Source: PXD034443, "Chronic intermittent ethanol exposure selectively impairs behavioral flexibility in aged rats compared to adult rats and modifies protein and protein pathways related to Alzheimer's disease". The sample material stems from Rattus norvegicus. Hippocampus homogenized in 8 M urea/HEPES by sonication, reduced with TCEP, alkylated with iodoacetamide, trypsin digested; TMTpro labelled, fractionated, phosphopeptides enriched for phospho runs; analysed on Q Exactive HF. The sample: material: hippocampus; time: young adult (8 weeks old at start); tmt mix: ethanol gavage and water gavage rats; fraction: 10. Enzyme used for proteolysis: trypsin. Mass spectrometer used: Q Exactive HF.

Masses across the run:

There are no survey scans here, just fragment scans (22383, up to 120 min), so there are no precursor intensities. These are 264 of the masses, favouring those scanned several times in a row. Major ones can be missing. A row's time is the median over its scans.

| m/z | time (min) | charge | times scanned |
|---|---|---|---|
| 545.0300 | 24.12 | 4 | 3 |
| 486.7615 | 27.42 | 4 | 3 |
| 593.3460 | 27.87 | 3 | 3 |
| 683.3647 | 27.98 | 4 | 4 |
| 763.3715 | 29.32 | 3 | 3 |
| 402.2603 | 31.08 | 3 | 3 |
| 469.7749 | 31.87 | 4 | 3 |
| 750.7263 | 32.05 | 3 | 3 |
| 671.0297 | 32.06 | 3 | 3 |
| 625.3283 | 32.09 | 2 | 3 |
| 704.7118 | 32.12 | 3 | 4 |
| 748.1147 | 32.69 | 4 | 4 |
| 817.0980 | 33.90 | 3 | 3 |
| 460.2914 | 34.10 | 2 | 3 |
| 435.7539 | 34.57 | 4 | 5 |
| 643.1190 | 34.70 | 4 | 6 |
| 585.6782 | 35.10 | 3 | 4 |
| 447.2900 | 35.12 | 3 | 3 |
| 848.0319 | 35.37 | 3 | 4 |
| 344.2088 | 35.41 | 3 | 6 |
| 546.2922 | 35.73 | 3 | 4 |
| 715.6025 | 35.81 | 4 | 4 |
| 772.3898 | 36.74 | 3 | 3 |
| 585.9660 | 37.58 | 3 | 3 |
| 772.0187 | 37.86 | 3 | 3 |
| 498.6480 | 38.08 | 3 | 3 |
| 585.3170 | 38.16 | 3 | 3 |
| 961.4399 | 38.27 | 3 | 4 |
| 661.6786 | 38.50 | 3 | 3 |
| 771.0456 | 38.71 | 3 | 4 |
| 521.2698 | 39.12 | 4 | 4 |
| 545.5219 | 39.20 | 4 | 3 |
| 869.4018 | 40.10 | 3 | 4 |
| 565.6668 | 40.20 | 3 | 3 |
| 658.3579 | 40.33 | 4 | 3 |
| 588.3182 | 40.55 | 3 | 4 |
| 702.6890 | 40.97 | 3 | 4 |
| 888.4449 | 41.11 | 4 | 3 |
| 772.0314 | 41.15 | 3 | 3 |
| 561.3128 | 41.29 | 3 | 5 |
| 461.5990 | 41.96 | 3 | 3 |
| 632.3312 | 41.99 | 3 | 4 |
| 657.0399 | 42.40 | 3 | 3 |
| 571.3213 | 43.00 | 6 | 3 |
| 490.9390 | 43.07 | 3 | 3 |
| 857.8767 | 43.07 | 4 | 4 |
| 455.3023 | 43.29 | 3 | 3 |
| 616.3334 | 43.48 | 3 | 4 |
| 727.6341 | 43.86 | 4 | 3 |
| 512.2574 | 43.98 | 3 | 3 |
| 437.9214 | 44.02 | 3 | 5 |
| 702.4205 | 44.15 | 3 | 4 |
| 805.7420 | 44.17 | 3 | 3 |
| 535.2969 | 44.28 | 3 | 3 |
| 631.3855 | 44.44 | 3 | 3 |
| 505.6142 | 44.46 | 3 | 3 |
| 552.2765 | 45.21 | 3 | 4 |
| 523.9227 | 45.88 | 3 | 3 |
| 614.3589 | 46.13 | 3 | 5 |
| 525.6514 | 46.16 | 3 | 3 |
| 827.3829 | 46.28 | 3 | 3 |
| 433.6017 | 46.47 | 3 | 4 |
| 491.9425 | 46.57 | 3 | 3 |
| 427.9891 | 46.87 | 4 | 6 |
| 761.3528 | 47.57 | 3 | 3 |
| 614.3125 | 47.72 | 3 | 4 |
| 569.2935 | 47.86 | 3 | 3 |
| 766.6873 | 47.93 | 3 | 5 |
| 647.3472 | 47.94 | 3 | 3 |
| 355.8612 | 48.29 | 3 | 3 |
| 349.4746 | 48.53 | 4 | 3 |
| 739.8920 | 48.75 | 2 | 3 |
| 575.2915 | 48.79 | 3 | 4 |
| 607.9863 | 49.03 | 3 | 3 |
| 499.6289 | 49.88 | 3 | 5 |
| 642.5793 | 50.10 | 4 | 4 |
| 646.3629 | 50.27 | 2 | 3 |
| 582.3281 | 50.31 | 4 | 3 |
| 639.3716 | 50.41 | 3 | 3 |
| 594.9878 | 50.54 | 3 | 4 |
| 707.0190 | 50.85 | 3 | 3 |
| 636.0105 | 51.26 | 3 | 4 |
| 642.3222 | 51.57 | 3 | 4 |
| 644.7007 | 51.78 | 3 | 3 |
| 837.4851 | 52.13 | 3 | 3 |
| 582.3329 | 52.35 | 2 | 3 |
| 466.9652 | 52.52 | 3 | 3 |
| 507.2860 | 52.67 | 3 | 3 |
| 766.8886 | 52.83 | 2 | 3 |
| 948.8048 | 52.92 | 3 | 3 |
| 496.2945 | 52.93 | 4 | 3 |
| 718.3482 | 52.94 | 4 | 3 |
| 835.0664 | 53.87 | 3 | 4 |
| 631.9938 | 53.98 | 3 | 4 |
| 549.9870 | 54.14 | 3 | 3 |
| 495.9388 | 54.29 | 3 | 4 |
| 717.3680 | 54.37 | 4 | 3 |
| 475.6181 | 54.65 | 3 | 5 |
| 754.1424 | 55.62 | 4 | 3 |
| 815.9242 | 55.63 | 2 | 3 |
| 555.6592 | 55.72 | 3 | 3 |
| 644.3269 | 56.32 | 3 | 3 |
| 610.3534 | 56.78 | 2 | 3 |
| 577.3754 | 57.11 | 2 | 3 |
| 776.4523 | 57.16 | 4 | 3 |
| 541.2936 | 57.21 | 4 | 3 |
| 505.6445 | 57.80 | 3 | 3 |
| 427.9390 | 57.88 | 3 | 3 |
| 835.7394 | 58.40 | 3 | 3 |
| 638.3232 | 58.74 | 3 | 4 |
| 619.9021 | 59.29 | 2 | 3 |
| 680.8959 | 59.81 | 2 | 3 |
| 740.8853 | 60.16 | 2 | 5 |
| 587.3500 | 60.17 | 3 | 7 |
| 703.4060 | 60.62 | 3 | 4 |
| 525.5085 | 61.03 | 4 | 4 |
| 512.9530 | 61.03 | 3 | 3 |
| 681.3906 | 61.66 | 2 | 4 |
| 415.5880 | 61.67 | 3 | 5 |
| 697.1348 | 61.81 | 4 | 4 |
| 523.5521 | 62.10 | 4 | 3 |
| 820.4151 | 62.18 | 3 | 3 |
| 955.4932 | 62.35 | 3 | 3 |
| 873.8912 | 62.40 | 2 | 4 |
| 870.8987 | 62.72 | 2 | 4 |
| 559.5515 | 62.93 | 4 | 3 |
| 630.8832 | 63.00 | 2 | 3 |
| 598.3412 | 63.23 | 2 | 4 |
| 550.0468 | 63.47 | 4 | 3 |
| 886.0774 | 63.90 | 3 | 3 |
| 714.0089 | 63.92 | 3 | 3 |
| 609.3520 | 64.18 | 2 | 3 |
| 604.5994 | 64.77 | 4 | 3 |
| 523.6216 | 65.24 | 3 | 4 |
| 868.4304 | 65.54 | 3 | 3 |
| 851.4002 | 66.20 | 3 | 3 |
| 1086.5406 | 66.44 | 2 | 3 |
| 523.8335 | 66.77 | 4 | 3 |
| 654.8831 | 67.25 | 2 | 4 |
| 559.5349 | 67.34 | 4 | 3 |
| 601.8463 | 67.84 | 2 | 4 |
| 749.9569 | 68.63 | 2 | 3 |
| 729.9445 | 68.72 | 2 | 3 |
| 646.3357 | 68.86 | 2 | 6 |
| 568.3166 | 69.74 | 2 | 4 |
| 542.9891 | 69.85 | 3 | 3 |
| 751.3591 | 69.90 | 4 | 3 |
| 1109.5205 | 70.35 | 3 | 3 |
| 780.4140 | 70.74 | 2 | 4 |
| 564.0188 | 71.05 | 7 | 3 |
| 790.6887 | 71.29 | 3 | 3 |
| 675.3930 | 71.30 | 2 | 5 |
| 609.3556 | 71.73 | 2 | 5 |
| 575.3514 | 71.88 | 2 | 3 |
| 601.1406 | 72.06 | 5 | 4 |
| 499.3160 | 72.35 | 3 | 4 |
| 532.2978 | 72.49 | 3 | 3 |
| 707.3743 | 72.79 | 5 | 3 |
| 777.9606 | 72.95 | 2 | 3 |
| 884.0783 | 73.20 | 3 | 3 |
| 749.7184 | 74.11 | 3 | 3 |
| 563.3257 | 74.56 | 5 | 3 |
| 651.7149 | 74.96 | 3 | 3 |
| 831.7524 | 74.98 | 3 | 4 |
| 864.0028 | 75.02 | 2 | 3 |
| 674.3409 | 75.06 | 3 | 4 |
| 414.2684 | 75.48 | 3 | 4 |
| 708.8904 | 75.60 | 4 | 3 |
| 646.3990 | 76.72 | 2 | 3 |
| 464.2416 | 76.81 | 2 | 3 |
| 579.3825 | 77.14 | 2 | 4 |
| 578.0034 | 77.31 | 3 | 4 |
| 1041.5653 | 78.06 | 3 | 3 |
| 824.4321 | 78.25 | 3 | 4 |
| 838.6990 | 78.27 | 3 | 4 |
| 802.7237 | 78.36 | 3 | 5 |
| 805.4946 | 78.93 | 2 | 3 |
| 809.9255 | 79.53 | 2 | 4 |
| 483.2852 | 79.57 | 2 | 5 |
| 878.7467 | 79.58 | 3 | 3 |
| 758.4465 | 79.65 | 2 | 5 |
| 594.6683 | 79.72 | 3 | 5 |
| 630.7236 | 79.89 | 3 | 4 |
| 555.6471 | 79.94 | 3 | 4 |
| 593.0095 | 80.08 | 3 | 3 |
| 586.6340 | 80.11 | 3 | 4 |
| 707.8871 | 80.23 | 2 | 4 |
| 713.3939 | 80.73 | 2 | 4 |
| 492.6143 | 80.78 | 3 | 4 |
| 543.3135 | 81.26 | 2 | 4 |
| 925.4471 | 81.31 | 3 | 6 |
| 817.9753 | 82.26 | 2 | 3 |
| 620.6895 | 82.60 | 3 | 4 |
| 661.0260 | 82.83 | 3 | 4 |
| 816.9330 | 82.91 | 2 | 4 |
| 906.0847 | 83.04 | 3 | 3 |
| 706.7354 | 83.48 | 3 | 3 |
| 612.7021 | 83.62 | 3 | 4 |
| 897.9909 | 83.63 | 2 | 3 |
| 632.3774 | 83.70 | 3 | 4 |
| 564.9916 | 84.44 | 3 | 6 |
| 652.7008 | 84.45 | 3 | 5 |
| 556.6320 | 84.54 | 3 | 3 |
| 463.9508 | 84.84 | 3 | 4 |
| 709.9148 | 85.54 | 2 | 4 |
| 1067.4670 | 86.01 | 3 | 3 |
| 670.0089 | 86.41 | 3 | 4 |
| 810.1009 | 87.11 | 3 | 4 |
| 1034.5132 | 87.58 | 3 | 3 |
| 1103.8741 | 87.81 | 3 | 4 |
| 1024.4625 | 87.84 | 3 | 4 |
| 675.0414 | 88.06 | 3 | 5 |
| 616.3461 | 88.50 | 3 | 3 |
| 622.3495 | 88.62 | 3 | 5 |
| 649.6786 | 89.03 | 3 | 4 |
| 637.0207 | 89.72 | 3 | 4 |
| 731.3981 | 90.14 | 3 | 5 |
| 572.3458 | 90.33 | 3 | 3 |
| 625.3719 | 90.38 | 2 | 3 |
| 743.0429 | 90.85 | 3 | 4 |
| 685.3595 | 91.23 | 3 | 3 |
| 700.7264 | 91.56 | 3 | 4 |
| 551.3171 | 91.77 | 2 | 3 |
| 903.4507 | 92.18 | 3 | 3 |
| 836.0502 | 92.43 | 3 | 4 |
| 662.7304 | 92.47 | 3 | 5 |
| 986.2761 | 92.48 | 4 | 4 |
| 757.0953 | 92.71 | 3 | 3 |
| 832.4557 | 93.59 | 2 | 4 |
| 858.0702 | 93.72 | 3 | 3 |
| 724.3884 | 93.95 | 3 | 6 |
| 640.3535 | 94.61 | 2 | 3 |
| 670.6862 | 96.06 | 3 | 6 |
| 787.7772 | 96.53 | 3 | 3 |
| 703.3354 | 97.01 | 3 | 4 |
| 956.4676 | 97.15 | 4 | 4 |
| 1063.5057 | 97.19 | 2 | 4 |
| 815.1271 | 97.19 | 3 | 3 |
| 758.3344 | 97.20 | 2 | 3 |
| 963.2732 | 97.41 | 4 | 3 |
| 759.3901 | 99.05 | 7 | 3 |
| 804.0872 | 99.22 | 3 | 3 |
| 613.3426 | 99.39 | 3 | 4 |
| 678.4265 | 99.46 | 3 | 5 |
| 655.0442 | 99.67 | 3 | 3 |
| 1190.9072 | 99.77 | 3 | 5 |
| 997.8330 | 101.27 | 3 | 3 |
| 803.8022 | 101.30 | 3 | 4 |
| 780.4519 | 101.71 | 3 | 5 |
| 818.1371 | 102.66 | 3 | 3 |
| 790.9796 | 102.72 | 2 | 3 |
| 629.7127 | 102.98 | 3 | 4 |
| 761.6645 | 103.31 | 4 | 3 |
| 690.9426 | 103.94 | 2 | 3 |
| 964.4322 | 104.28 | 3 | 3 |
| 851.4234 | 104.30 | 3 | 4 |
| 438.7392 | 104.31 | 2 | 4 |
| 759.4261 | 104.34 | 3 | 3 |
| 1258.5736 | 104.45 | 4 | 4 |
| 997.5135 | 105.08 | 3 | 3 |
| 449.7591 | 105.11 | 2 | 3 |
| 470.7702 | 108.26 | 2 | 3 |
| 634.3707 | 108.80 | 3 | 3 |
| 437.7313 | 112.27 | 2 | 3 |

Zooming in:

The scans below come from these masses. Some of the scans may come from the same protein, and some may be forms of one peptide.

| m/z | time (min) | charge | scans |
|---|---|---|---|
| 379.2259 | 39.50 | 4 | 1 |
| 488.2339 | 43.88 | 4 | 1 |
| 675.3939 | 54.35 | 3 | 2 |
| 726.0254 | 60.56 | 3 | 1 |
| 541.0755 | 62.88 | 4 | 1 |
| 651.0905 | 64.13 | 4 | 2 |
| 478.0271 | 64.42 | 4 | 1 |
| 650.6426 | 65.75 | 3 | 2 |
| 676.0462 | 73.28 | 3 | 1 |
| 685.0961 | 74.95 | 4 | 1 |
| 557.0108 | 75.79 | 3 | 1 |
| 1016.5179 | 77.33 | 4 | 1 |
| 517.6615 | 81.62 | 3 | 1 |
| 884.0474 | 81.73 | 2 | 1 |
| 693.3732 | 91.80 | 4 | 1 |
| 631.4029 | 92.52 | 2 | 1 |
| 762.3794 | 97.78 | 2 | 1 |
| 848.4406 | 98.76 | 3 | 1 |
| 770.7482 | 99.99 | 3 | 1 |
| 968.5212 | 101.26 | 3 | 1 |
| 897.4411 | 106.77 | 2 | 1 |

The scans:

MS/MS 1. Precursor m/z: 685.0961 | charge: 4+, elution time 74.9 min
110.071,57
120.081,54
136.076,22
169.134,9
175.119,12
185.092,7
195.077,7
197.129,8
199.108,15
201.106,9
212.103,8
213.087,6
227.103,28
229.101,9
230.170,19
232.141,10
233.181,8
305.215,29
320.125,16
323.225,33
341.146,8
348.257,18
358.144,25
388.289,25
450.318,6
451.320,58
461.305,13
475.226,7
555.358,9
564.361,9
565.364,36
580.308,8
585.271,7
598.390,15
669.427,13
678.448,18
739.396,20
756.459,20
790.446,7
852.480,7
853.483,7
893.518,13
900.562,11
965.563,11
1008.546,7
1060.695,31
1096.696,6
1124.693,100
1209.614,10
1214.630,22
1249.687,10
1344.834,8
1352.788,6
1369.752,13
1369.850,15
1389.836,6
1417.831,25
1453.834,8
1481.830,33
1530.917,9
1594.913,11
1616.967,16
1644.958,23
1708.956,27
Peptide call: FGDVEADSPVEQTIIQDHSAFK[+304.2071] (highly likely)
From: Dmx-like 2 (Dmxl2, F1M3W5)
Fragment assignments: imm H = 110.071 | imm F = 120.081 | tag ion = 305.215 | b3 = 320.125 | y1 = 451.320 | y2 = 598.390 | y3 = 669.427 | y4 = 756.459 | y5 = 893.518 | y6 = 1008.546 | y8 = 1249.687

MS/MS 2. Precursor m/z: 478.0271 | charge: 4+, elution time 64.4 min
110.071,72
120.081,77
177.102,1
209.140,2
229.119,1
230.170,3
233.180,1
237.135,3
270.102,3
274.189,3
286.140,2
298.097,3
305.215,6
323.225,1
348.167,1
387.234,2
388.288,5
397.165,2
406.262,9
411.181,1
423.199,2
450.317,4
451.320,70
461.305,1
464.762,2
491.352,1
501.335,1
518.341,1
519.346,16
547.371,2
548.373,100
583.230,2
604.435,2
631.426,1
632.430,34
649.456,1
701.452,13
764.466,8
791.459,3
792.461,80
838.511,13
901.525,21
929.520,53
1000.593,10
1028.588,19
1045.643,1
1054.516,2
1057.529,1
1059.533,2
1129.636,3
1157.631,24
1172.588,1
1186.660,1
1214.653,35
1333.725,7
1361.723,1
Peptide call: [+304.2071]-TIIC[+57.0215]HVEGFPK[+304.2071] (almost certain)
From: CD166 antigen (Alcam, O35112)
Fragment assignments: imm H = 110.071 | imm F = 120.081 | HV-CO internal = 209.140 | VE internal = 229.119 | HV internal = 237.135 | C[+57.0215]H-CO internal = 270.102 | VEG internal = 286.140 | C[+57.0215]H internal = 298.097 | tag ion = 305.215 | C[+57.0215]HV internal = 397.165 | b1 = 406.262 | IC[+57.0215]H internal = 411.181 | HVEG internal = 423.199 | y1 = 451.320 | a2 = 491.352 | b2-H2O = 501.335 | b2 = 519.346 | y2 = 548.373 | a3 = 604.435 | b3 = 632.430 | a4 = 764.466 | b4 = 792.461 | a5 = 901.525 | b5 = 929.520 | a6 = 1000.593 | b6 = 1028.588 | a7 = 1129.636 | b7 = 1157.631 | a8 = 1186.660 | b8 = 1214.653 | a9 = 1333.725 | b9 = 1361.723

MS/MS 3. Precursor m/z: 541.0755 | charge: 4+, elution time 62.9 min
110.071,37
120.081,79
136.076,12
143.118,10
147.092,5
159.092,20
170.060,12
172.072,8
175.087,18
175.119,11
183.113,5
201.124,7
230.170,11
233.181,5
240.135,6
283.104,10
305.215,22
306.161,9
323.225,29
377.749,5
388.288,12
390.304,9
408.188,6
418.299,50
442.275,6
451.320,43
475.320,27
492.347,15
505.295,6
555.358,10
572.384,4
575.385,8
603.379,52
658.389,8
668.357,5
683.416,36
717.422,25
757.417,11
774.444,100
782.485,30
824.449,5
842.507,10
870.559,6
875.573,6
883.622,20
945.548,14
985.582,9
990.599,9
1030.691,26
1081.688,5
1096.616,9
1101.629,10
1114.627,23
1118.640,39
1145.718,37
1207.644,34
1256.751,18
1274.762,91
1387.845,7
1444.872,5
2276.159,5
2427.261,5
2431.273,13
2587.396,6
Peptide call: [+304.2071]-LGQNGIEDFK[+304.2071]K[+304.2071] (almost certain)
From: Serine/threonine-protein kinase MRCK beta (Cdc42bpb, Q7TT49) (or a close relative)
Fragment assignments: imm F = 120.081 | NG internal = 172.072 | tag ion = 305.215 | a1 = 390.304 | b1 = 418.299 | y1 = 451.320 | b2 = 475.320 | a3 = 575.385 | b3 = 603.379 | b4 = 717.422 | b5-NH3 = 757.417 | b5 = 774.444 | EDFK[+304.2071] internal = 824.449 | y2 = 883.622 | y3 = 1030.691 | y4 = 1145.718 | y5-H2O = 1256.751 | y5 = 1274.762 | y6 = 1387.845 | y7 = 1444.872

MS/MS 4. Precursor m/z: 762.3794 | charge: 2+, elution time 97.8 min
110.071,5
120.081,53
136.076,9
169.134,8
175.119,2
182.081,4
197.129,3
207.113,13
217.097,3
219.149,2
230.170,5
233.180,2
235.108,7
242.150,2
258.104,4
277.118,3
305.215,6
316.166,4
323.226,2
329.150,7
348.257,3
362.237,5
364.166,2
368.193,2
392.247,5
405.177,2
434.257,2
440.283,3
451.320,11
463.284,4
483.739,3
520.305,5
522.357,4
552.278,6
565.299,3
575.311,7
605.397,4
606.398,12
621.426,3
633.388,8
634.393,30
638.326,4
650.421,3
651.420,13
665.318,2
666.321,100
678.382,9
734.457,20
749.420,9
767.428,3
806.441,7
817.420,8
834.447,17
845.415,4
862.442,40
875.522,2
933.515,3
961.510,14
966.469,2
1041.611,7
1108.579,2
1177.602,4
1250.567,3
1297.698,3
Peptide call: [+304.2071]-SC[+57.0215]NPVVFSFY (almost certain)
From: Dmx-like 2 (Dmxl2, F1M3W5)
Fragment assignments: imm F = 120.081 | imm Y = 136.076 | PV-CO internal = 169.134 | y1 = 182.081 | PV internal = 197.129 | FS-CO internal = 207.113 | FS-H2O internal = 217.097 | FS internal = 235.108 | tag ion = 305.215 | y2 = 329.150 | b1 = 392.247 | b2 = 552.278 | a3 = 638.326 | b3 = 666.321 | a5 = 834.447 | b5-NH3 = 845.415 | b5 = 862.442 | a6 = 933.515 | b6 = 961.510 | b7 = 1108.579 | b8-H2O = 1177.602

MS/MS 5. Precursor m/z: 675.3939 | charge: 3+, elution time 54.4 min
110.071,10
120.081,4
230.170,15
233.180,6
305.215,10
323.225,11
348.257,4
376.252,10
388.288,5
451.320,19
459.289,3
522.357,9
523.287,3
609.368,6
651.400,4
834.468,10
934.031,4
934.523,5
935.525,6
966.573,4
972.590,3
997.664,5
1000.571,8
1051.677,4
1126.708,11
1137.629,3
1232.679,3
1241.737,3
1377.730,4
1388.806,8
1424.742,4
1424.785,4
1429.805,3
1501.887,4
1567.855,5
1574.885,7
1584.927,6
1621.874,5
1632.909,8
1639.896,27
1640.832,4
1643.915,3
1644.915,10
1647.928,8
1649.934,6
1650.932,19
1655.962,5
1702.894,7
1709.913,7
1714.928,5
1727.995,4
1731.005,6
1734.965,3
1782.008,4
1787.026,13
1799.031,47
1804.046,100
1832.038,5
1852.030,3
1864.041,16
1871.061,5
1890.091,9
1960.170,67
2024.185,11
Peptide call: [+304.2071]-AM[+15.9949]LFDENK[+304.2071]K[+304.2071] (highly likely)
From: Serine/threonine-protein kinase MRCK beta (Cdc42bpb, Q7TT49)
Fragment assignments: imm F = 120.081 | tag ion = 305.215 | a1 = 348.257 | b1 = 376.252 | y1 = 451.320 | b2-CH4SO = 459.289 | b2 = 523.287 | b5-CH4SO = 834.468 | y3 = 997.664 | y4 = 1126.708 | y5 = 1241.737 | y6 = 1388.806 | y7 = 1501.887 | y8-CH4SO = 1584.927

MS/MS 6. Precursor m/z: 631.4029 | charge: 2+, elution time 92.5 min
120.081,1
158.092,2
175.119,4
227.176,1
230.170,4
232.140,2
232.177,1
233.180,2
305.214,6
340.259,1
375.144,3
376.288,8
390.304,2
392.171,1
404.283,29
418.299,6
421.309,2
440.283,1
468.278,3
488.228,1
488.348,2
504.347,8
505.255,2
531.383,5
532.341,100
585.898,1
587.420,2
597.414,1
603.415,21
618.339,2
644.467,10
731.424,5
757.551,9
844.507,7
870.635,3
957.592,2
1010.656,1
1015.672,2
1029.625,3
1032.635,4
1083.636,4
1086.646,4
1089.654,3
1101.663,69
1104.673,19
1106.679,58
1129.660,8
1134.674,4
Peptide call: [+304.2071]-LILLLC[+57.0215]GR (highly likely)
From: Serine/threonine-protein kinase MRCK beta (Cdc42bpb, Q7TT49)
Fragment assignments: y1-NH3 = 158.092 | y1 = 175.119 | y2 = 232.140 | tag ion = 305.214 | y3-NH3 = 375.144 | a1 = 390.304 | y3 = 392.171 | b1 = 418.299 | y4-NH3 = 488.228 | y4 = 505.255 | b2 = 531.383 | y5 = 618.339 | b3 = 644.467 | y6 = 731.424 | b4 = 757.551 | y7 = 844.507 | b5 = 870.635

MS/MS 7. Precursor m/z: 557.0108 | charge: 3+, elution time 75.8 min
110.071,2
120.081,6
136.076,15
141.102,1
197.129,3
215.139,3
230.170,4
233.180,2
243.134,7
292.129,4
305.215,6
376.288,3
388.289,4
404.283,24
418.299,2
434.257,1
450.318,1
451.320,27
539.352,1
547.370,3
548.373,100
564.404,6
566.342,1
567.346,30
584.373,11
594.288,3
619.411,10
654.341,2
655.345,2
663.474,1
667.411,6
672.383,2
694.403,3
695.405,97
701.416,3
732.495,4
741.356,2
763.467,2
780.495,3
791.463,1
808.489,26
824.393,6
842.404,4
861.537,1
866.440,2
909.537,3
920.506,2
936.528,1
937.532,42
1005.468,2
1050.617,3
Peptide call: [+304.2071]-VYQIELAPK[+304.2071] (almost certain)
From: Serine/threonine-protein kinase MRCK beta (Cdc42bpb, Q7TT49)
Fragment assignments: imm Y = 136.076 | IE-CO internal = 215.139 | IE internal = 243.134 | YQ internal = 292.129 | tag ion = 305.215 | a1 = 376.288 | b1 = 404.283 | y1 = 451.320 | a2 = 539.352 | y2 = 548.373 | b2 = 567.346 | y3 = 619.411 | a3 = 667.411 | b3 = 695.405 | y4 = 732.495 | a4 = 780.495 | b4-NH3 = 791.463 | b4 = 808.489 | y5 = 861.537 | a5 = 909.537 | b5-NH3 = 920.506 | b5 = 937.532 | b6 = 1050.617

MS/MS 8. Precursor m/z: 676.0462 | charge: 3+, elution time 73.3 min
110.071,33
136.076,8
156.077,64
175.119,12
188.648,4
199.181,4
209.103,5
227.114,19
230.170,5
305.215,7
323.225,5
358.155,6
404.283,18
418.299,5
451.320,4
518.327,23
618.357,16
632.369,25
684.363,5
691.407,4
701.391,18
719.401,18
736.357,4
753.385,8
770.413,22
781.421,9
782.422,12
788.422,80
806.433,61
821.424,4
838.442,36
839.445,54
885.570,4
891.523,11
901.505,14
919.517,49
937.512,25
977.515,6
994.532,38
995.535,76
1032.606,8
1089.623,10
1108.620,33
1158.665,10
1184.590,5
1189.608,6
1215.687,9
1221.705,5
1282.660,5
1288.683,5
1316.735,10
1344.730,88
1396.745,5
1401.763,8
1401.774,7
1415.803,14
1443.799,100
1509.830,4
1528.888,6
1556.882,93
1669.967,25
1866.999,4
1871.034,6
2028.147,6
Peptide call: [+304.2071]-VNNSSLIGVGYTQTLR (almost certain)
From: Non-selective voltage-gated ion channel VDAC2 (Vdac2, P81155)
Fragment assignments: imm Y = 136.076 | y1 = 175.119 | tag ion = 305.215 | b1 = 404.283 | b2 = 518.327 | y5 = 618.357 | b3 = 632.369 | a4 = 691.407 | b4-H2O = 701.391 | b4 = 719.401 | y6 = 781.421 | b5-H2O = 788.422 | b5 = 806.433 | y7 = 838.442 | a6 = 891.523 | b6-H2O = 901.505 | b6 = 919.517 | y8 = 937.512 | y9 = 994.532 | b7 = 1032.606 | b8 = 1089.623 | b12 = 1509.830

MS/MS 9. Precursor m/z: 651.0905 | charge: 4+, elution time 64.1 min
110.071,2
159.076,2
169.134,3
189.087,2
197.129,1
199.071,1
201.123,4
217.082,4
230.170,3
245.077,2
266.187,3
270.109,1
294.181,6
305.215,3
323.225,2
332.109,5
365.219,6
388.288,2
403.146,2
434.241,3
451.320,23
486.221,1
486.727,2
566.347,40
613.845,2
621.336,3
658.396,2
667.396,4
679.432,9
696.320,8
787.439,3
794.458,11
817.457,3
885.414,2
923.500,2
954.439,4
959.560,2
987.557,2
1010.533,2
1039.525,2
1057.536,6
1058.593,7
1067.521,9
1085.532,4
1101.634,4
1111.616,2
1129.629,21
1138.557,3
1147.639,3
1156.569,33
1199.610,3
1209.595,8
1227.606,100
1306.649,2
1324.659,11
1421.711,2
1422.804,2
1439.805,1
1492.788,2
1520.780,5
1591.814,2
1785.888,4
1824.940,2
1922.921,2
Peptide call: [+304.2071]-RQS[+79.9663]ESIAAPPVASEDIDK[+304.2071] (more likely than not)
From: Dmx-like 2 (Dmxl2, F1M3W5), if the peptide is right
Fragment assignments: AS internal = 159.076 | PV-CO internal = 169.134 | ES-CO internal = 189.087 | PV internal = 197.129 | ES-H2O internal = 199.071 | SI internal = 201.123 | ES internal = 217.082 | ED internal = 245.077 | PPV internal = 294.181 | tag ion = 305.215 | SED internal = 332.109 | APPV internal = 365.219 | ASED internal = 403.146 | y1 = 451.320 | b5++ = 486.727 | y2 = 566.347 | b9-H3PO4++ = 613.845 | b3-H3PO4 = 658.396 | y3 = 679.432 | b4-H3PO4 = 787.439 | y4 = 794.458 | b4 = 885.414 | y5 = 923.500 | b5-H2O = 954.439 | b6-H3PO4 = 987.557 | y6 = 1010.533 | a6 = 1057.536 | b7-H3PO4 = 1058.593 | b6-H2O = 1067.521 | b6 = 1085.532 | b8-H3PO4 = 1129.629 | b7-H2O = 1138.557 | b7 = 1156.569 | a8 = 1199.610 | b8-H2O = 1209.595 | b8 = 1227.606 | b9-H2O = 1306.649 | b9 = 1324.659 | b10 = 1421.711 | b11-H3PO4 = 1422.804 | a11 = 1492.788 | b11 = 1520.780 | b12 = 1591.814 | b15-H3PO4 = 1824.940 | b15 = 1922.921

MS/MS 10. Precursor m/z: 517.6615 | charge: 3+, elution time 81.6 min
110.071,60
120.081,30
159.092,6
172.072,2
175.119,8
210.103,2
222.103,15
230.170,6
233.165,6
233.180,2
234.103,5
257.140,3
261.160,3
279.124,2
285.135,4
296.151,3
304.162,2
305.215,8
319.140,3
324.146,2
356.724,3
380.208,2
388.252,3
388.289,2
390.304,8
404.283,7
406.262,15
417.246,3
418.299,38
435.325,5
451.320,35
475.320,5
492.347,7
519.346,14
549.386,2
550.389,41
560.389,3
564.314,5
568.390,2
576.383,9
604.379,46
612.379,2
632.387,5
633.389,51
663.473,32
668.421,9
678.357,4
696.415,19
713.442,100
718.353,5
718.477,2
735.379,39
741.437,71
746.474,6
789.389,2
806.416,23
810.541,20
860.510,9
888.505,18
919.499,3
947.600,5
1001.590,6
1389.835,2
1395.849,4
Peptide call: [+304.2071]-LWHFLVK[+304.2071] (almost certain)
From: Dmx-like 2 (Dmxl2, F1M3W5)
Fragment assignments: imm H = 110.071 | imm F = 120.081 | imm W = 159.092 | FL-CO internal = 233.165 | HF-CO internal = 257.140 | FL internal = 261.160 | HF internal = 285.135 | WH-CO internal = 296.151 | tag ion = 305.215 | WH internal = 324.146 | a1 = 390.304 | b1 = 418.299 | y1 = 451.320 | y2 = 550.389 | a2 = 576.383 | b2 = 604.379 | y3 = 663.473 | a3 = 713.442 | b3 = 741.437 | y4 = 810.541 | a4 = 860.510 | b4 = 888.505 | y5 = 947.600 | b5 = 1001.590

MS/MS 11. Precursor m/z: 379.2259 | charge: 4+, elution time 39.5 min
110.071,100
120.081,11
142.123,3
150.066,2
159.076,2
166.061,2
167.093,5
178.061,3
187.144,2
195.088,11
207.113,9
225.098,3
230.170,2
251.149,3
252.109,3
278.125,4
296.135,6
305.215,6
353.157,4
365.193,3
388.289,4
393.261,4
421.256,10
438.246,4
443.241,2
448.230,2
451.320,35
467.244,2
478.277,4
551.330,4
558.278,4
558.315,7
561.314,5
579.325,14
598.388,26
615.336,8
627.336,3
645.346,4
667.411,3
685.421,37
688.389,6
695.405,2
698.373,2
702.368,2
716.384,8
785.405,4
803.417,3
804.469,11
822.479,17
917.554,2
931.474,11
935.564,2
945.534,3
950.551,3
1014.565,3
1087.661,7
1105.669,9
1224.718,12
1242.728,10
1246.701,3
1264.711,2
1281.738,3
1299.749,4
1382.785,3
Peptide call: LTGHGLIHSFK[+304.2071] (almost certain)
From: Dmx-like 2 (Dmxl2, F1M3W5)
Fragment assignments: imm H = 110.071 | imm F = 120.081 | TG internal = 159.076 | GH-CO internal = 167.093 | a2 = 187.144 | GH internal = 195.088 | HS internal = 225.098 | IH internal = 251.149 | GHG internal = 252.109 | TGH-H2O internal = 278.125 | TGH internal = 296.135 | tag ion = 305.215 | TGHG internal = 353.157 | GHGL internal = 365.193 | HGLI internal = 421.256 | b5-H2O = 448.230 | y1 = 451.320 | a6 = 551.330 | b6-H2O = 561.314 | b6 = 579.325 | y2 = 598.388 | y3-H2O = 667.411 | y3 = 685.421 | y4-H2O = 804.469 | y4 = 822.479 | y5-H2O = 917.554 | y5 = 935.564 | y7-H2O = 1087.661 | y7 = 1105.669 | y8-H2O = 1224.718 | y8 = 1242.728 | y9-H2O = 1281.738 | y9 = 1299.749 | y10-H2O = 1382.785

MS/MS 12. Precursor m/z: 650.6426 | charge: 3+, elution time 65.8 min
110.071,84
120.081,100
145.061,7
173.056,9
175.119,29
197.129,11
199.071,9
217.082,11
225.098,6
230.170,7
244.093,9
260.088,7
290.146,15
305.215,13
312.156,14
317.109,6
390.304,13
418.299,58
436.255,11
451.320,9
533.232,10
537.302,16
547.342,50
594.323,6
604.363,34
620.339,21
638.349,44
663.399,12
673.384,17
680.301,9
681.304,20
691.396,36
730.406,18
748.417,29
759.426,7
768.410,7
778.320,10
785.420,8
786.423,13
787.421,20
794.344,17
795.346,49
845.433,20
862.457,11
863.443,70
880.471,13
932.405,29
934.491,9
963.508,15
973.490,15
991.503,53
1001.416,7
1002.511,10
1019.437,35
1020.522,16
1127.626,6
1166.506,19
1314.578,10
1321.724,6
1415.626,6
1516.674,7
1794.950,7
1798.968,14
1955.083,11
Peptide call: [+304.2071]-MTTFFSHNFNEDR (almost certain)
From: Dmx-like 2 (Dmxl2, F1M3W5)
Fragment assignments: imm H = 110.071 | imm F = 120.081 | y1 = 175.119 | y2 = 290.146 | tag ion = 305.215 | b1 = 436.255 | y4 = 533.232 | b2 = 537.302 | b3-H2O = 620.339 | b3 = 638.349 | y5 = 680.301 | b4 = 785.420 | y6 = 794.344 | y8-NH3 = 1001.416

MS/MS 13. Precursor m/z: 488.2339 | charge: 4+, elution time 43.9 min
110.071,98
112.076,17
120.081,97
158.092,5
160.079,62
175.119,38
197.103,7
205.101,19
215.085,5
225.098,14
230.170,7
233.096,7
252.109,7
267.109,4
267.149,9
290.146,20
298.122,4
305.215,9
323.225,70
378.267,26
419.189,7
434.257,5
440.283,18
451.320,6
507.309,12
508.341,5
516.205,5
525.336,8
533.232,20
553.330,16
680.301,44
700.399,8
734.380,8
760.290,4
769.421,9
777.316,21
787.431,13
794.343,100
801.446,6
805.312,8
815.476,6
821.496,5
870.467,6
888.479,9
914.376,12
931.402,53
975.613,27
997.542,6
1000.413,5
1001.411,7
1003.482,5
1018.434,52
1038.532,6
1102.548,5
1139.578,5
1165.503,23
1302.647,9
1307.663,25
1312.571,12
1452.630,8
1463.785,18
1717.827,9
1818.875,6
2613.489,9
Same neutral mass as scan 12, in a different charge state, but 22 min earlier. Recurring here: that scan's y1, y2, y4, y5 and y6.
Peptide call: [+304.2071]-MTTFFSHNFNEDR (almost certain)
From: Dmx-like 2 (Dmxl2, F1M3W5)
Fragment assignments: imm H = 110.071 | imm F = 120.081 | y1-NH3 = 158.092 | y1 = 175.119 | SH-CO internal = 197.103 | SH internal = 225.098 | HN internal = 252.109 | y2 = 290.146 | tag ion = 305.215 | y3 = 419.189 | y4-NH3 = 516.205 | y4 = 533.232 | y5 = 680.301 | y6-NH3 = 777.316 | y6 = 794.343 | y7-NH3 = 914.376 | y7 = 931.402 | y8-NH3 = 1001.411 | y8 = 1018.434 | y9 = 1165.503 | y10 = 1312.571

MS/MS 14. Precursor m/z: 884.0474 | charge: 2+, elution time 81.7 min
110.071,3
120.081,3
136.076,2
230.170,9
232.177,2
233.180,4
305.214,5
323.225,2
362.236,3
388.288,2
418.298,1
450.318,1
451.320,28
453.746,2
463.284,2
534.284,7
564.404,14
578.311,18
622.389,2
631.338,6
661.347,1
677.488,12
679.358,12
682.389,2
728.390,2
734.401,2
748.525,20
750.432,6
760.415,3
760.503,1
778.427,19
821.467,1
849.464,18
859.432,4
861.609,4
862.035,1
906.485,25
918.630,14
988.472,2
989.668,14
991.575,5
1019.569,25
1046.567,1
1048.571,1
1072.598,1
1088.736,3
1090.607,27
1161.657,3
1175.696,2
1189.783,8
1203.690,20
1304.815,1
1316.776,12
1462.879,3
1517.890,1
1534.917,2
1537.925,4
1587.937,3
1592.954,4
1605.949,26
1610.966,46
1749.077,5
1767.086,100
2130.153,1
Peptide call: [+304.2071]-GTDTVAGIALIK[+304.2071] (almost certain)
From: Nicotinamide phosphoribosyltransferase (Nampt, Q80Z29)
Fragment assignments: tag ion = 305.214 | b1 = 362.236 | y1 = 451.320 | b2 = 463.284 | y2 = 564.404 | b3 = 578.311 | b4-H2O = 661.347 | y3 = 677.488 | b4 = 679.358 | y4 = 748.525 | a5 = 750.432 | b5-H2O = 760.415 | b5 = 778.427 | a6 = 821.467 | b6 = 849.464 | y5 = 861.609 | b7 = 906.485 | y6 = 918.630 | y7 = 989.668 | a8 = 991.575 | b8 = 1019.569 | b9-H2O = 1072.598 | y8 = 1088.736 | b9 = 1090.607 | a10 = 1175.696 | y9 = 1189.783 | b10 = 1203.690 | y10 = 1304.815 | b11 = 1316.776 | parent = 1767.086

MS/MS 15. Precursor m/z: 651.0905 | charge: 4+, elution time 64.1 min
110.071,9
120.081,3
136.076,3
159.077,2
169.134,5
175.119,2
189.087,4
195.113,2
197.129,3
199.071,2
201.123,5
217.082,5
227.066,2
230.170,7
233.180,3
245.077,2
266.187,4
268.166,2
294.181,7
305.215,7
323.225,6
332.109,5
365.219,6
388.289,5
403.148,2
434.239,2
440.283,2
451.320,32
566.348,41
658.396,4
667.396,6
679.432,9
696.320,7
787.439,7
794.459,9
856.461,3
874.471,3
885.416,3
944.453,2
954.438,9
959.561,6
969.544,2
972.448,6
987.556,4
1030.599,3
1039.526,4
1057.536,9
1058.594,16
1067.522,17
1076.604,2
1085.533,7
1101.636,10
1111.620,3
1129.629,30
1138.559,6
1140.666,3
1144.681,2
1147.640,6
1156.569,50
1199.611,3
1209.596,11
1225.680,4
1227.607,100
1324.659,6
Peptide call: no reliable match

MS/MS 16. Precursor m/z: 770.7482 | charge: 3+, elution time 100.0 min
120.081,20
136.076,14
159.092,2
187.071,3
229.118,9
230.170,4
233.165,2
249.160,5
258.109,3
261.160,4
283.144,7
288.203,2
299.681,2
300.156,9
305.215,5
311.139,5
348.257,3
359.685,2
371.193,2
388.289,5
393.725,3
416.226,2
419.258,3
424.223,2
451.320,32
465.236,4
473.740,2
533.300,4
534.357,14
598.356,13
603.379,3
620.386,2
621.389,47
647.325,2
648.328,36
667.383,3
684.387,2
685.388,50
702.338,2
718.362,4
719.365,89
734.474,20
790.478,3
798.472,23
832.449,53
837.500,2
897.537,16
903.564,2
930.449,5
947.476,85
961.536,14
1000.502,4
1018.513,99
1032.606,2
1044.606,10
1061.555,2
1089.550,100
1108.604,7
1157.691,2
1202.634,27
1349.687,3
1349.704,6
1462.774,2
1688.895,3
Peptide call: [+304.2071]-NNDALDAALFYLSM[+15.9949]K[+304.2071] (almost certain)
From: Dmx-like 2 (Dmxl2, F1M3W5)
Fragment assignments: imm F = 120.081 | imm Y = 136.076 | DA internal = 187.071 | LD internal = 229.118 | LF-CO internal = 233.165 | DAA internal = 258.109 | LF internal = 261.160 | FY-CO internal = 283.144 | y2++ = 299.681 | DAL internal = 300.156 | tag ion = 305.215 | FY internal = 311.139 | ALDA internal = 371.193 | b1 = 419.258 | LFY internal = 424.223 | y1 = 451.320 | b2 = 533.300 | y2-CH4SO = 534.357 | y2 = 598.356 | y3-CH4SO = 621.389 | b3 = 648.328 | y3-H2O = 667.383 | y3 = 685.388 | b4-NH3 = 702.338 | b4 = 719.365 | y4-CH4SO = 734.474 | y4 = 798.472 | b5 = 832.449 | y5-CH4SO = 897.537 | b6-NH3 = 930.449 | b6 = 947.476 | y5 = 961.536 | b7-H2O = 1000.502 | b7 = 1018.513 | y6-CH4SO = 1044.606 | a8 = 1061.555 | b8 = 1089.550 | y6 = 1108.604 | y7-CH4SO = 1157.691 | b9 = 1202.634 | b10 = 1349.704

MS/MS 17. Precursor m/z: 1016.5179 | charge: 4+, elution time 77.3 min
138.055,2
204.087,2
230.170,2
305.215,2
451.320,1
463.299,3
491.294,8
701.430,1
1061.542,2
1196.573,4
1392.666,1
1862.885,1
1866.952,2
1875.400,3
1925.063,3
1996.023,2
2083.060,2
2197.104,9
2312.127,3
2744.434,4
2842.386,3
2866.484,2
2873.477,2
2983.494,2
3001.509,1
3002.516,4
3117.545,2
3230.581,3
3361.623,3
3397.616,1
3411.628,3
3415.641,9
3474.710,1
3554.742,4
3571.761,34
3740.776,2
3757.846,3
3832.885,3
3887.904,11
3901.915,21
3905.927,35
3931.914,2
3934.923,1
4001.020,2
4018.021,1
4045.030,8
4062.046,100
Peptide call: [+304.2071]-WPLMNDEEK[+304.2071]DNSSTVSIVGRPVAVSC[+57.0215]SYTGR (highly likely)
From: Dmx-like 2 (Dmxl2, F1M3W5)
Fragment assignments: tag ion = 305.215 | a1 = 463.299 | b1 = 491.294 | b3 = 701.430 | b6 = 1061.542 | y11 = 1196.573 | y13-NH3 = 1392.666 | b10 = 1866.952 | y19 = 1996.023 | y20 = 2083.060 | y21 = 2197.104 | y22 = 2312.127 | y23 = 2744.434 | y24 = 2873.477 | y25 = 3002.516 | y26 = 3117.545 | y30-H2O = 3554.742

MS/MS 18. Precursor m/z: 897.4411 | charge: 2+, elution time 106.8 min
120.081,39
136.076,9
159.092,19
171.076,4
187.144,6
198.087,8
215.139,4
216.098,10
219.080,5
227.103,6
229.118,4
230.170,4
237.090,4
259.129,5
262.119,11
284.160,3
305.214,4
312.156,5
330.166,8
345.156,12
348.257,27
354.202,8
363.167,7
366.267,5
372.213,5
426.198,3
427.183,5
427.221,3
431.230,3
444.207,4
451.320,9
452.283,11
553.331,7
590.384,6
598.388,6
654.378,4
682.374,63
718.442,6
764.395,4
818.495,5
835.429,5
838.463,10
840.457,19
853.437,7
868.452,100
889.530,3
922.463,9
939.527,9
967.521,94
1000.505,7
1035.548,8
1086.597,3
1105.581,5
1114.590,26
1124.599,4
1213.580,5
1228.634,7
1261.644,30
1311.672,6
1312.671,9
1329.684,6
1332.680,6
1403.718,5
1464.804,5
Peptide call: [+304.2071]-FTEWVFNTIDMS (almost certain)
From: Signal-induced proliferation-associated 1-like protein 1 (Sipa1l1, O35412)
Fragment assignments: imm F = 120.081 | imm W = 159.092 | TI-CO internal = 187.144 | NT-H2O internal = 198.087 | TI internal = 215.139 | NT internal = 216.098 | y2-H2O = 219.080 | ID internal = 229.118 | y2 = 237.090 | FN internal = 262.119 | tag ion = 305.214 | TID-H2O internal = 312.156 | TID internal = 330.166 | FNT-H2O internal = 345.156 | FNT internal = 363.167 | NTID internal = 444.207 | b1 = 452.283 | b2 = 553.331 | a3 = 654.378 | b3 = 682.374 | a4 = 840.457 | b4 = 868.452 | a5 = 939.527 | b5 = 967.521 | a6 = 1086.597 | b6 = 1114.590 | b7 = 1228.634 | b8-H2O = 1311.672 | b8-H2O M+1 = 1312.671 | b8 = 1329.684

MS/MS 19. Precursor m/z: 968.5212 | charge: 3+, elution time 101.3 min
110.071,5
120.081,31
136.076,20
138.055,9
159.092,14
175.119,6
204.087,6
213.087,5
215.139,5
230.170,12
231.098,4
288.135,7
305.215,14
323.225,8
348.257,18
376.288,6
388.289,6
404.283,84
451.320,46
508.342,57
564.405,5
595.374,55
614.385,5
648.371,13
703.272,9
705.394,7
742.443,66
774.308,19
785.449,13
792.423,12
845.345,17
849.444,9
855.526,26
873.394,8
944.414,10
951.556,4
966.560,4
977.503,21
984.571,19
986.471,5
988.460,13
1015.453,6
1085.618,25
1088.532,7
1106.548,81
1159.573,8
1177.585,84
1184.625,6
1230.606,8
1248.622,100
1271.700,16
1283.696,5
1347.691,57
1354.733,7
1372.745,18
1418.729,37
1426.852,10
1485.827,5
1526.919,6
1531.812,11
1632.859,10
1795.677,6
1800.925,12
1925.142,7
Peptide call: [+304.2071]-VPM[+15.9949]GSGQEAAVAITWTEIFSGK[+304.2071] (almost certain)
From: Tyrosine-protein phosphatase non-receptor type 23 (Ptpn23, F1M951)
Fragment assignments: imm F = 120.081 | imm W = 159.092 | TE-H2O internal = 213.087 | IT internal = 215.139 | TE internal = 231.098 | TW internal = 288.135 | tag ion = 305.215 | a1 = 376.288 | b1 = 404.283 | y1 = 451.320 | y2 = 508.342 | y3 = 595.374 | b3 = 648.371 | b4 = 705.394 | y4 = 742.443 | b6-CH4SO = 785.449 | b5 = 792.423 | b6 = 849.444 | y5 = 855.526 | y6-H2O = 966.560 | b7 = 977.503 | y6 = 984.571 | y7 = 1085.618 | b8-H2O = 1088.532 | b8 = 1106.548 | b9-H2O = 1159.573 | b9 = 1177.585 | b10-CH4SO = 1184.625 | b10-H2O = 1230.606 | b10 = 1248.622 | y8 = 1271.700 | b11-CH4SO = 1283.696 | b11 = 1347.691 | y9-H2O = 1354.733 | y9 = 1372.745 | b12 = 1418.729 | y10 = 1485.827 | b13 = 1531.812 | b14 = 1632.859 | b15-H2O = 1800.925

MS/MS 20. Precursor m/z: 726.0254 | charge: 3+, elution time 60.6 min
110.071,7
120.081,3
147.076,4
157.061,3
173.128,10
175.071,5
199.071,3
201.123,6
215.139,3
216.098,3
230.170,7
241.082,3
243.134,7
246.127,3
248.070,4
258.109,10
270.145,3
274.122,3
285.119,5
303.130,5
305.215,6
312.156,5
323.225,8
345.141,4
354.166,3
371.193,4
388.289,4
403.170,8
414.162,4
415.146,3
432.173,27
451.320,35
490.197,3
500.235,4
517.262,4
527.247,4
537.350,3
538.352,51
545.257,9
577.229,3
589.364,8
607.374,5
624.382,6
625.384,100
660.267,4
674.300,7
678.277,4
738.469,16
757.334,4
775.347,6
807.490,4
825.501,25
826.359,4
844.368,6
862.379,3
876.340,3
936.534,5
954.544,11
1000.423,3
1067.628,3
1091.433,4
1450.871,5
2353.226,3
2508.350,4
Peptide call: SSQEIETSSC[+57.0215]LESLSSK[+304.2071] (almost certain)
From: Signal-induced proliferation-associated 1-like protein 1 (Sipa1l1, O35412)
Fragment assignments: a2 = 147.076 | b2-H2O = 157.061 | SL-CO internal = 173.128 | b2 = 175.071 | SL internal = 201.123 | EI-CO internal = 215.139 | SQ internal = 216.098 | EI internal = 243.134 | C[+57.0215]L-CO internal = 246.127 | SC[+57.0215] internal = 248.070 | QE internal = 258.109 | C[+57.0215]L internal = 274.122 | b3-H2O = 285.119 | b3 = 303.130 | tag ion = 305.215 | SQE internal = 345.141 | QEI internal = 371.193 | b4-H2O = 414.162 | b4-NH3 = 415.146 | b4 = 432.173 | y1 = 451.320 | SC[+57.0215]LE internal = 490.197 | QEIE internal = 500.235 | a5 = 517.262 | b5-H2O = 527.247 | y2 = 538.352 | b5 = 545.257 | y3-H2O = 607.374 | y3 = 625.384 | b6 = 674.300 | y4 = 738.469 | b7-H2O = 757.334 | b7 = 775.347 | y5-H2O = 807.490 | y5 = 825.501 | b8-H2O = 844.368 | b8 = 862.379 | y6-H2O = 936.534 | y6 = 954.544 | y7 = 1067.628 | b10-H2O = 1091.433

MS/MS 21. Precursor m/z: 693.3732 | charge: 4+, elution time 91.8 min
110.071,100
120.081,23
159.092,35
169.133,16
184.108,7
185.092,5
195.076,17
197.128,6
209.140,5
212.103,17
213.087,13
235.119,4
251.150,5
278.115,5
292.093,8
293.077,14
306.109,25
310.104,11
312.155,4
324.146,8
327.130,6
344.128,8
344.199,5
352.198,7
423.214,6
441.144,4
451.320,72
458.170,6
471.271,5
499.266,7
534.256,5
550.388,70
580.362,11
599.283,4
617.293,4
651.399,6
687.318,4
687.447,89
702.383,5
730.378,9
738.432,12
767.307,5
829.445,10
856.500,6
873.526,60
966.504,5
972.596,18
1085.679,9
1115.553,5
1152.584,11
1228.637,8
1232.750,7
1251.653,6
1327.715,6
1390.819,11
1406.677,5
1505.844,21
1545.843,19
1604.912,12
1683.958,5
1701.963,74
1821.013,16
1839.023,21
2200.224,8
Peptide call: NPDMLFTIHPVDGTFLVWHVK[+304.2071] (almost certain)
From: Dmx-like 2 (Dmxl2, F1M3W5)
Fragment assignments: imm H = 110.071 | imm F = 120.081 | imm W = 159.092 | PV-CO internal = 169.133 | a2 = 184.108 | PD-CO internal = 185.092 | b2-NH3 = 195.076 | PV internal = 197.128 | b2 = 212.103 | PD internal = 213.087 | HP internal = 235.119 | IH internal = 251.150 | b3-NH3 = 310.104 | PVD internal = 312.155 | WH internal = 324.146 | b3 = 327.130 | PDM internal = 344.128 | TIH internal = 352.198 | VWH internal = 423.214 | b4-NH3 = 441.144 | y1 = 451.320 | b4 = 458.170 | FTIH internal = 499.266 | y2 = 550.388 | PVDGTF internal = 617.293 | y3 = 687.447 | y4-NH3 = 856.500 | y4 = 873.526 | y5 = 972.596 | y6 = 1085.679 | y7 = 1232.750 | y9 = 1390.819 | y10 = 1505.844 | y11 = 1604.912 | y12-H2O = 1683.958 | y12 = 1701.963 | y13-H2O = 1821.013 | y13 = 1839.023 | y16 = 2200.224

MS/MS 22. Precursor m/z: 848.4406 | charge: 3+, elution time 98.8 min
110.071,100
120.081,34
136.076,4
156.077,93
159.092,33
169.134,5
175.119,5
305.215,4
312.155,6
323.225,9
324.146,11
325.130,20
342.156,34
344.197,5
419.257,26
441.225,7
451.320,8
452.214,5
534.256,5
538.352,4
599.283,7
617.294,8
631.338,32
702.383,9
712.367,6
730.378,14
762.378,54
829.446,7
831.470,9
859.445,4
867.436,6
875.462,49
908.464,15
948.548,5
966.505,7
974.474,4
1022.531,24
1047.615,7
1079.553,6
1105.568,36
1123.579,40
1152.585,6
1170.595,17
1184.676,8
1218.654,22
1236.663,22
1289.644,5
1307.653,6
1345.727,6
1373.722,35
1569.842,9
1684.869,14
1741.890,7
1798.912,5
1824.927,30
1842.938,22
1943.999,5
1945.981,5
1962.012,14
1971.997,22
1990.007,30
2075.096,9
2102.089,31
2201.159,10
Peptide call: [+304.2071]-NPDMLFTIHPVDGTFLVWH (almost certain)
From: Dmx-like 2 (Dmxl2, F1M3W5)
Fragment assignments: imm H = 110.071 | imm F = 120.081 | y1 = 156.077 | imm W = 159.092 | tag ion = 305.215 | PVD internal = 312.155 | y2-H2O = 324.146 | y2 = 342.156 | b1 = 419.257 | y3 = 441.225 | PVDGTF internal = 617.294 | b3 = 631.338 | b4 = 762.378 | y7 = 859.445 | b5 = 875.462 | y8 = 974.474 | b6 = 1022.531 | b7-H2O = 1105.568 | b7 = 1123.579 | y10-H2O = 1152.585 | y10 = 1170.595 | b8-H2O = 1218.654 | b8 = 1236.663 | y11-H2O = 1289.644 | y11 = 1307.653 | a9 = 1345.727 | b9 = 1373.722 | b11 = 1569.842 | b12 = 1684.869 | b13 = 1741.890 | b14-H2O = 1824.927 | b14 = 1842.938 | a15 = 1962.012 | b15-H2O = 1971.997 | b15 = 1990.007

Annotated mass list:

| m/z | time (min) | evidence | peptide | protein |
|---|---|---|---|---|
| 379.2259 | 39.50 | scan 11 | LTGHGLIHSFK[+304.2071] | Dmxl2 |
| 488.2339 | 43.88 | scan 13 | [+304.2071]-MTTFFSHNFNEDR | Dmxl2 |
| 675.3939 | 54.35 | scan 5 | [+304.2071]-AM[+15.9949]LFDENK[+304.2071]K[+304.2071] | Cdc42bpb |
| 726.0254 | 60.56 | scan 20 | SSQEIETSSC[+57.0215]LESLSSK[+304.2071] | Sipa1l1 |
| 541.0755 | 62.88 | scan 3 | [+304.2071]-LGQNGIEDFK[+304.2071]K[+304.2071] | Cdc42bpb (or a close relative) |
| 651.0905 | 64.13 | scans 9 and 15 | [+304.2071]-RQS[+79.9663]ESIAAPPVASEDIDK[+304.2071] (uncertain) | Dmxl2, if the peptide is right |
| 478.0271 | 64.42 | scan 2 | [+304.2071]-TIIC[+57.0215]HVEGFPK[+304.2071] | Alcam |
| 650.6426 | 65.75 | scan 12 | [+304.2071]-MTTFFSHNFNEDR | Dmxl2 |
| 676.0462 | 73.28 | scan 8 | [+304.2071]-VNNSSLIGVGYTQTLR | Vdac2 |
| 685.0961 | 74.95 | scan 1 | FGDVEADSPVEQTIIQDHSAFK[+304.2071] | Dmxl2 |
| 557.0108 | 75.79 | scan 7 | [+304.2071]-VYQIELAPK[+304.2071] | Cdc42bpb |
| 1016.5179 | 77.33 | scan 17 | [+304.2071]-WPLMNDEEK[+304.2071]DNSSTVSIVGRPVAVSC[+57.0215]SYTGR | Dmxl2 |
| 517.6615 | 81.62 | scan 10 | [+304.2071]-LWHFLVK[+304.2071] | Dmxl2 |
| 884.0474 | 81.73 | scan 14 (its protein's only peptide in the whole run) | [+304.2071]-GTDTVAGIALIK[+304.2071] | Nampt (rests on one peptide) |
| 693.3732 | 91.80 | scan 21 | NPDMLFTIHPVDGTFLVWHVK[+304.2071] | Dmxl2 |
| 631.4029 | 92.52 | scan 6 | [+304.2071]-LILLLC[+57.0215]GR | Cdc42bpb |
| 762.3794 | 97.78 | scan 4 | [+304.2071]-SC[+57.0215]NPVVFSFY | Dmxl2 |
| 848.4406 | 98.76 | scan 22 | [+304.2071]-NPDMLFTIHPVDGTFLVWH | Dmxl2 |
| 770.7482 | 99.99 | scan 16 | [+304.2071]-NNDALDAALFYLSM[+15.9949]K[+304.2071] | Dmxl2 |
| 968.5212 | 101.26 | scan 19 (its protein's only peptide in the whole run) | [+304.2071]-VPM[+15.9949]GSGQEAAVAITWTEIFSGK[+304.2071] | Ptpn23 (rests on one peptide) |
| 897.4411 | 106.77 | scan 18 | [+304.2071]-FTEWVFNTIDMS | Sipa1l1 |

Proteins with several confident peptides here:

- Scans 1, 4, 10, 11, 12, 13, 16, 17, 21 and 22: 9 peptides of Dmx-like 2 (Dmxl2, F1M3W5). These scans cover residues 505-525, 1053-1083, 1282-1303, 1661-1675, 1692-1704, 1833-1842, 2613-2619 and 2991-3001 of its 3056 residues. Scan 9 may belong here too.
- Scans 3, 5, 6 and 7: 4 peptides of Serine/threonine-protein kinase MRCK beta (Cdc42bpb, Q7TT49). These scans cover residues 328-338, 767-775, 1282-1290 and 1293-1300 of its 1713 residues. 1 of the peptides could also come from a close relative.
- Scans 18 and 20: 2 peptides of Signal-induced proliferation-associated 1-like protein 1 (Sipa1l1, O35412). These scans cover residues 96-112 and 1811-1822 of its 1822 residues.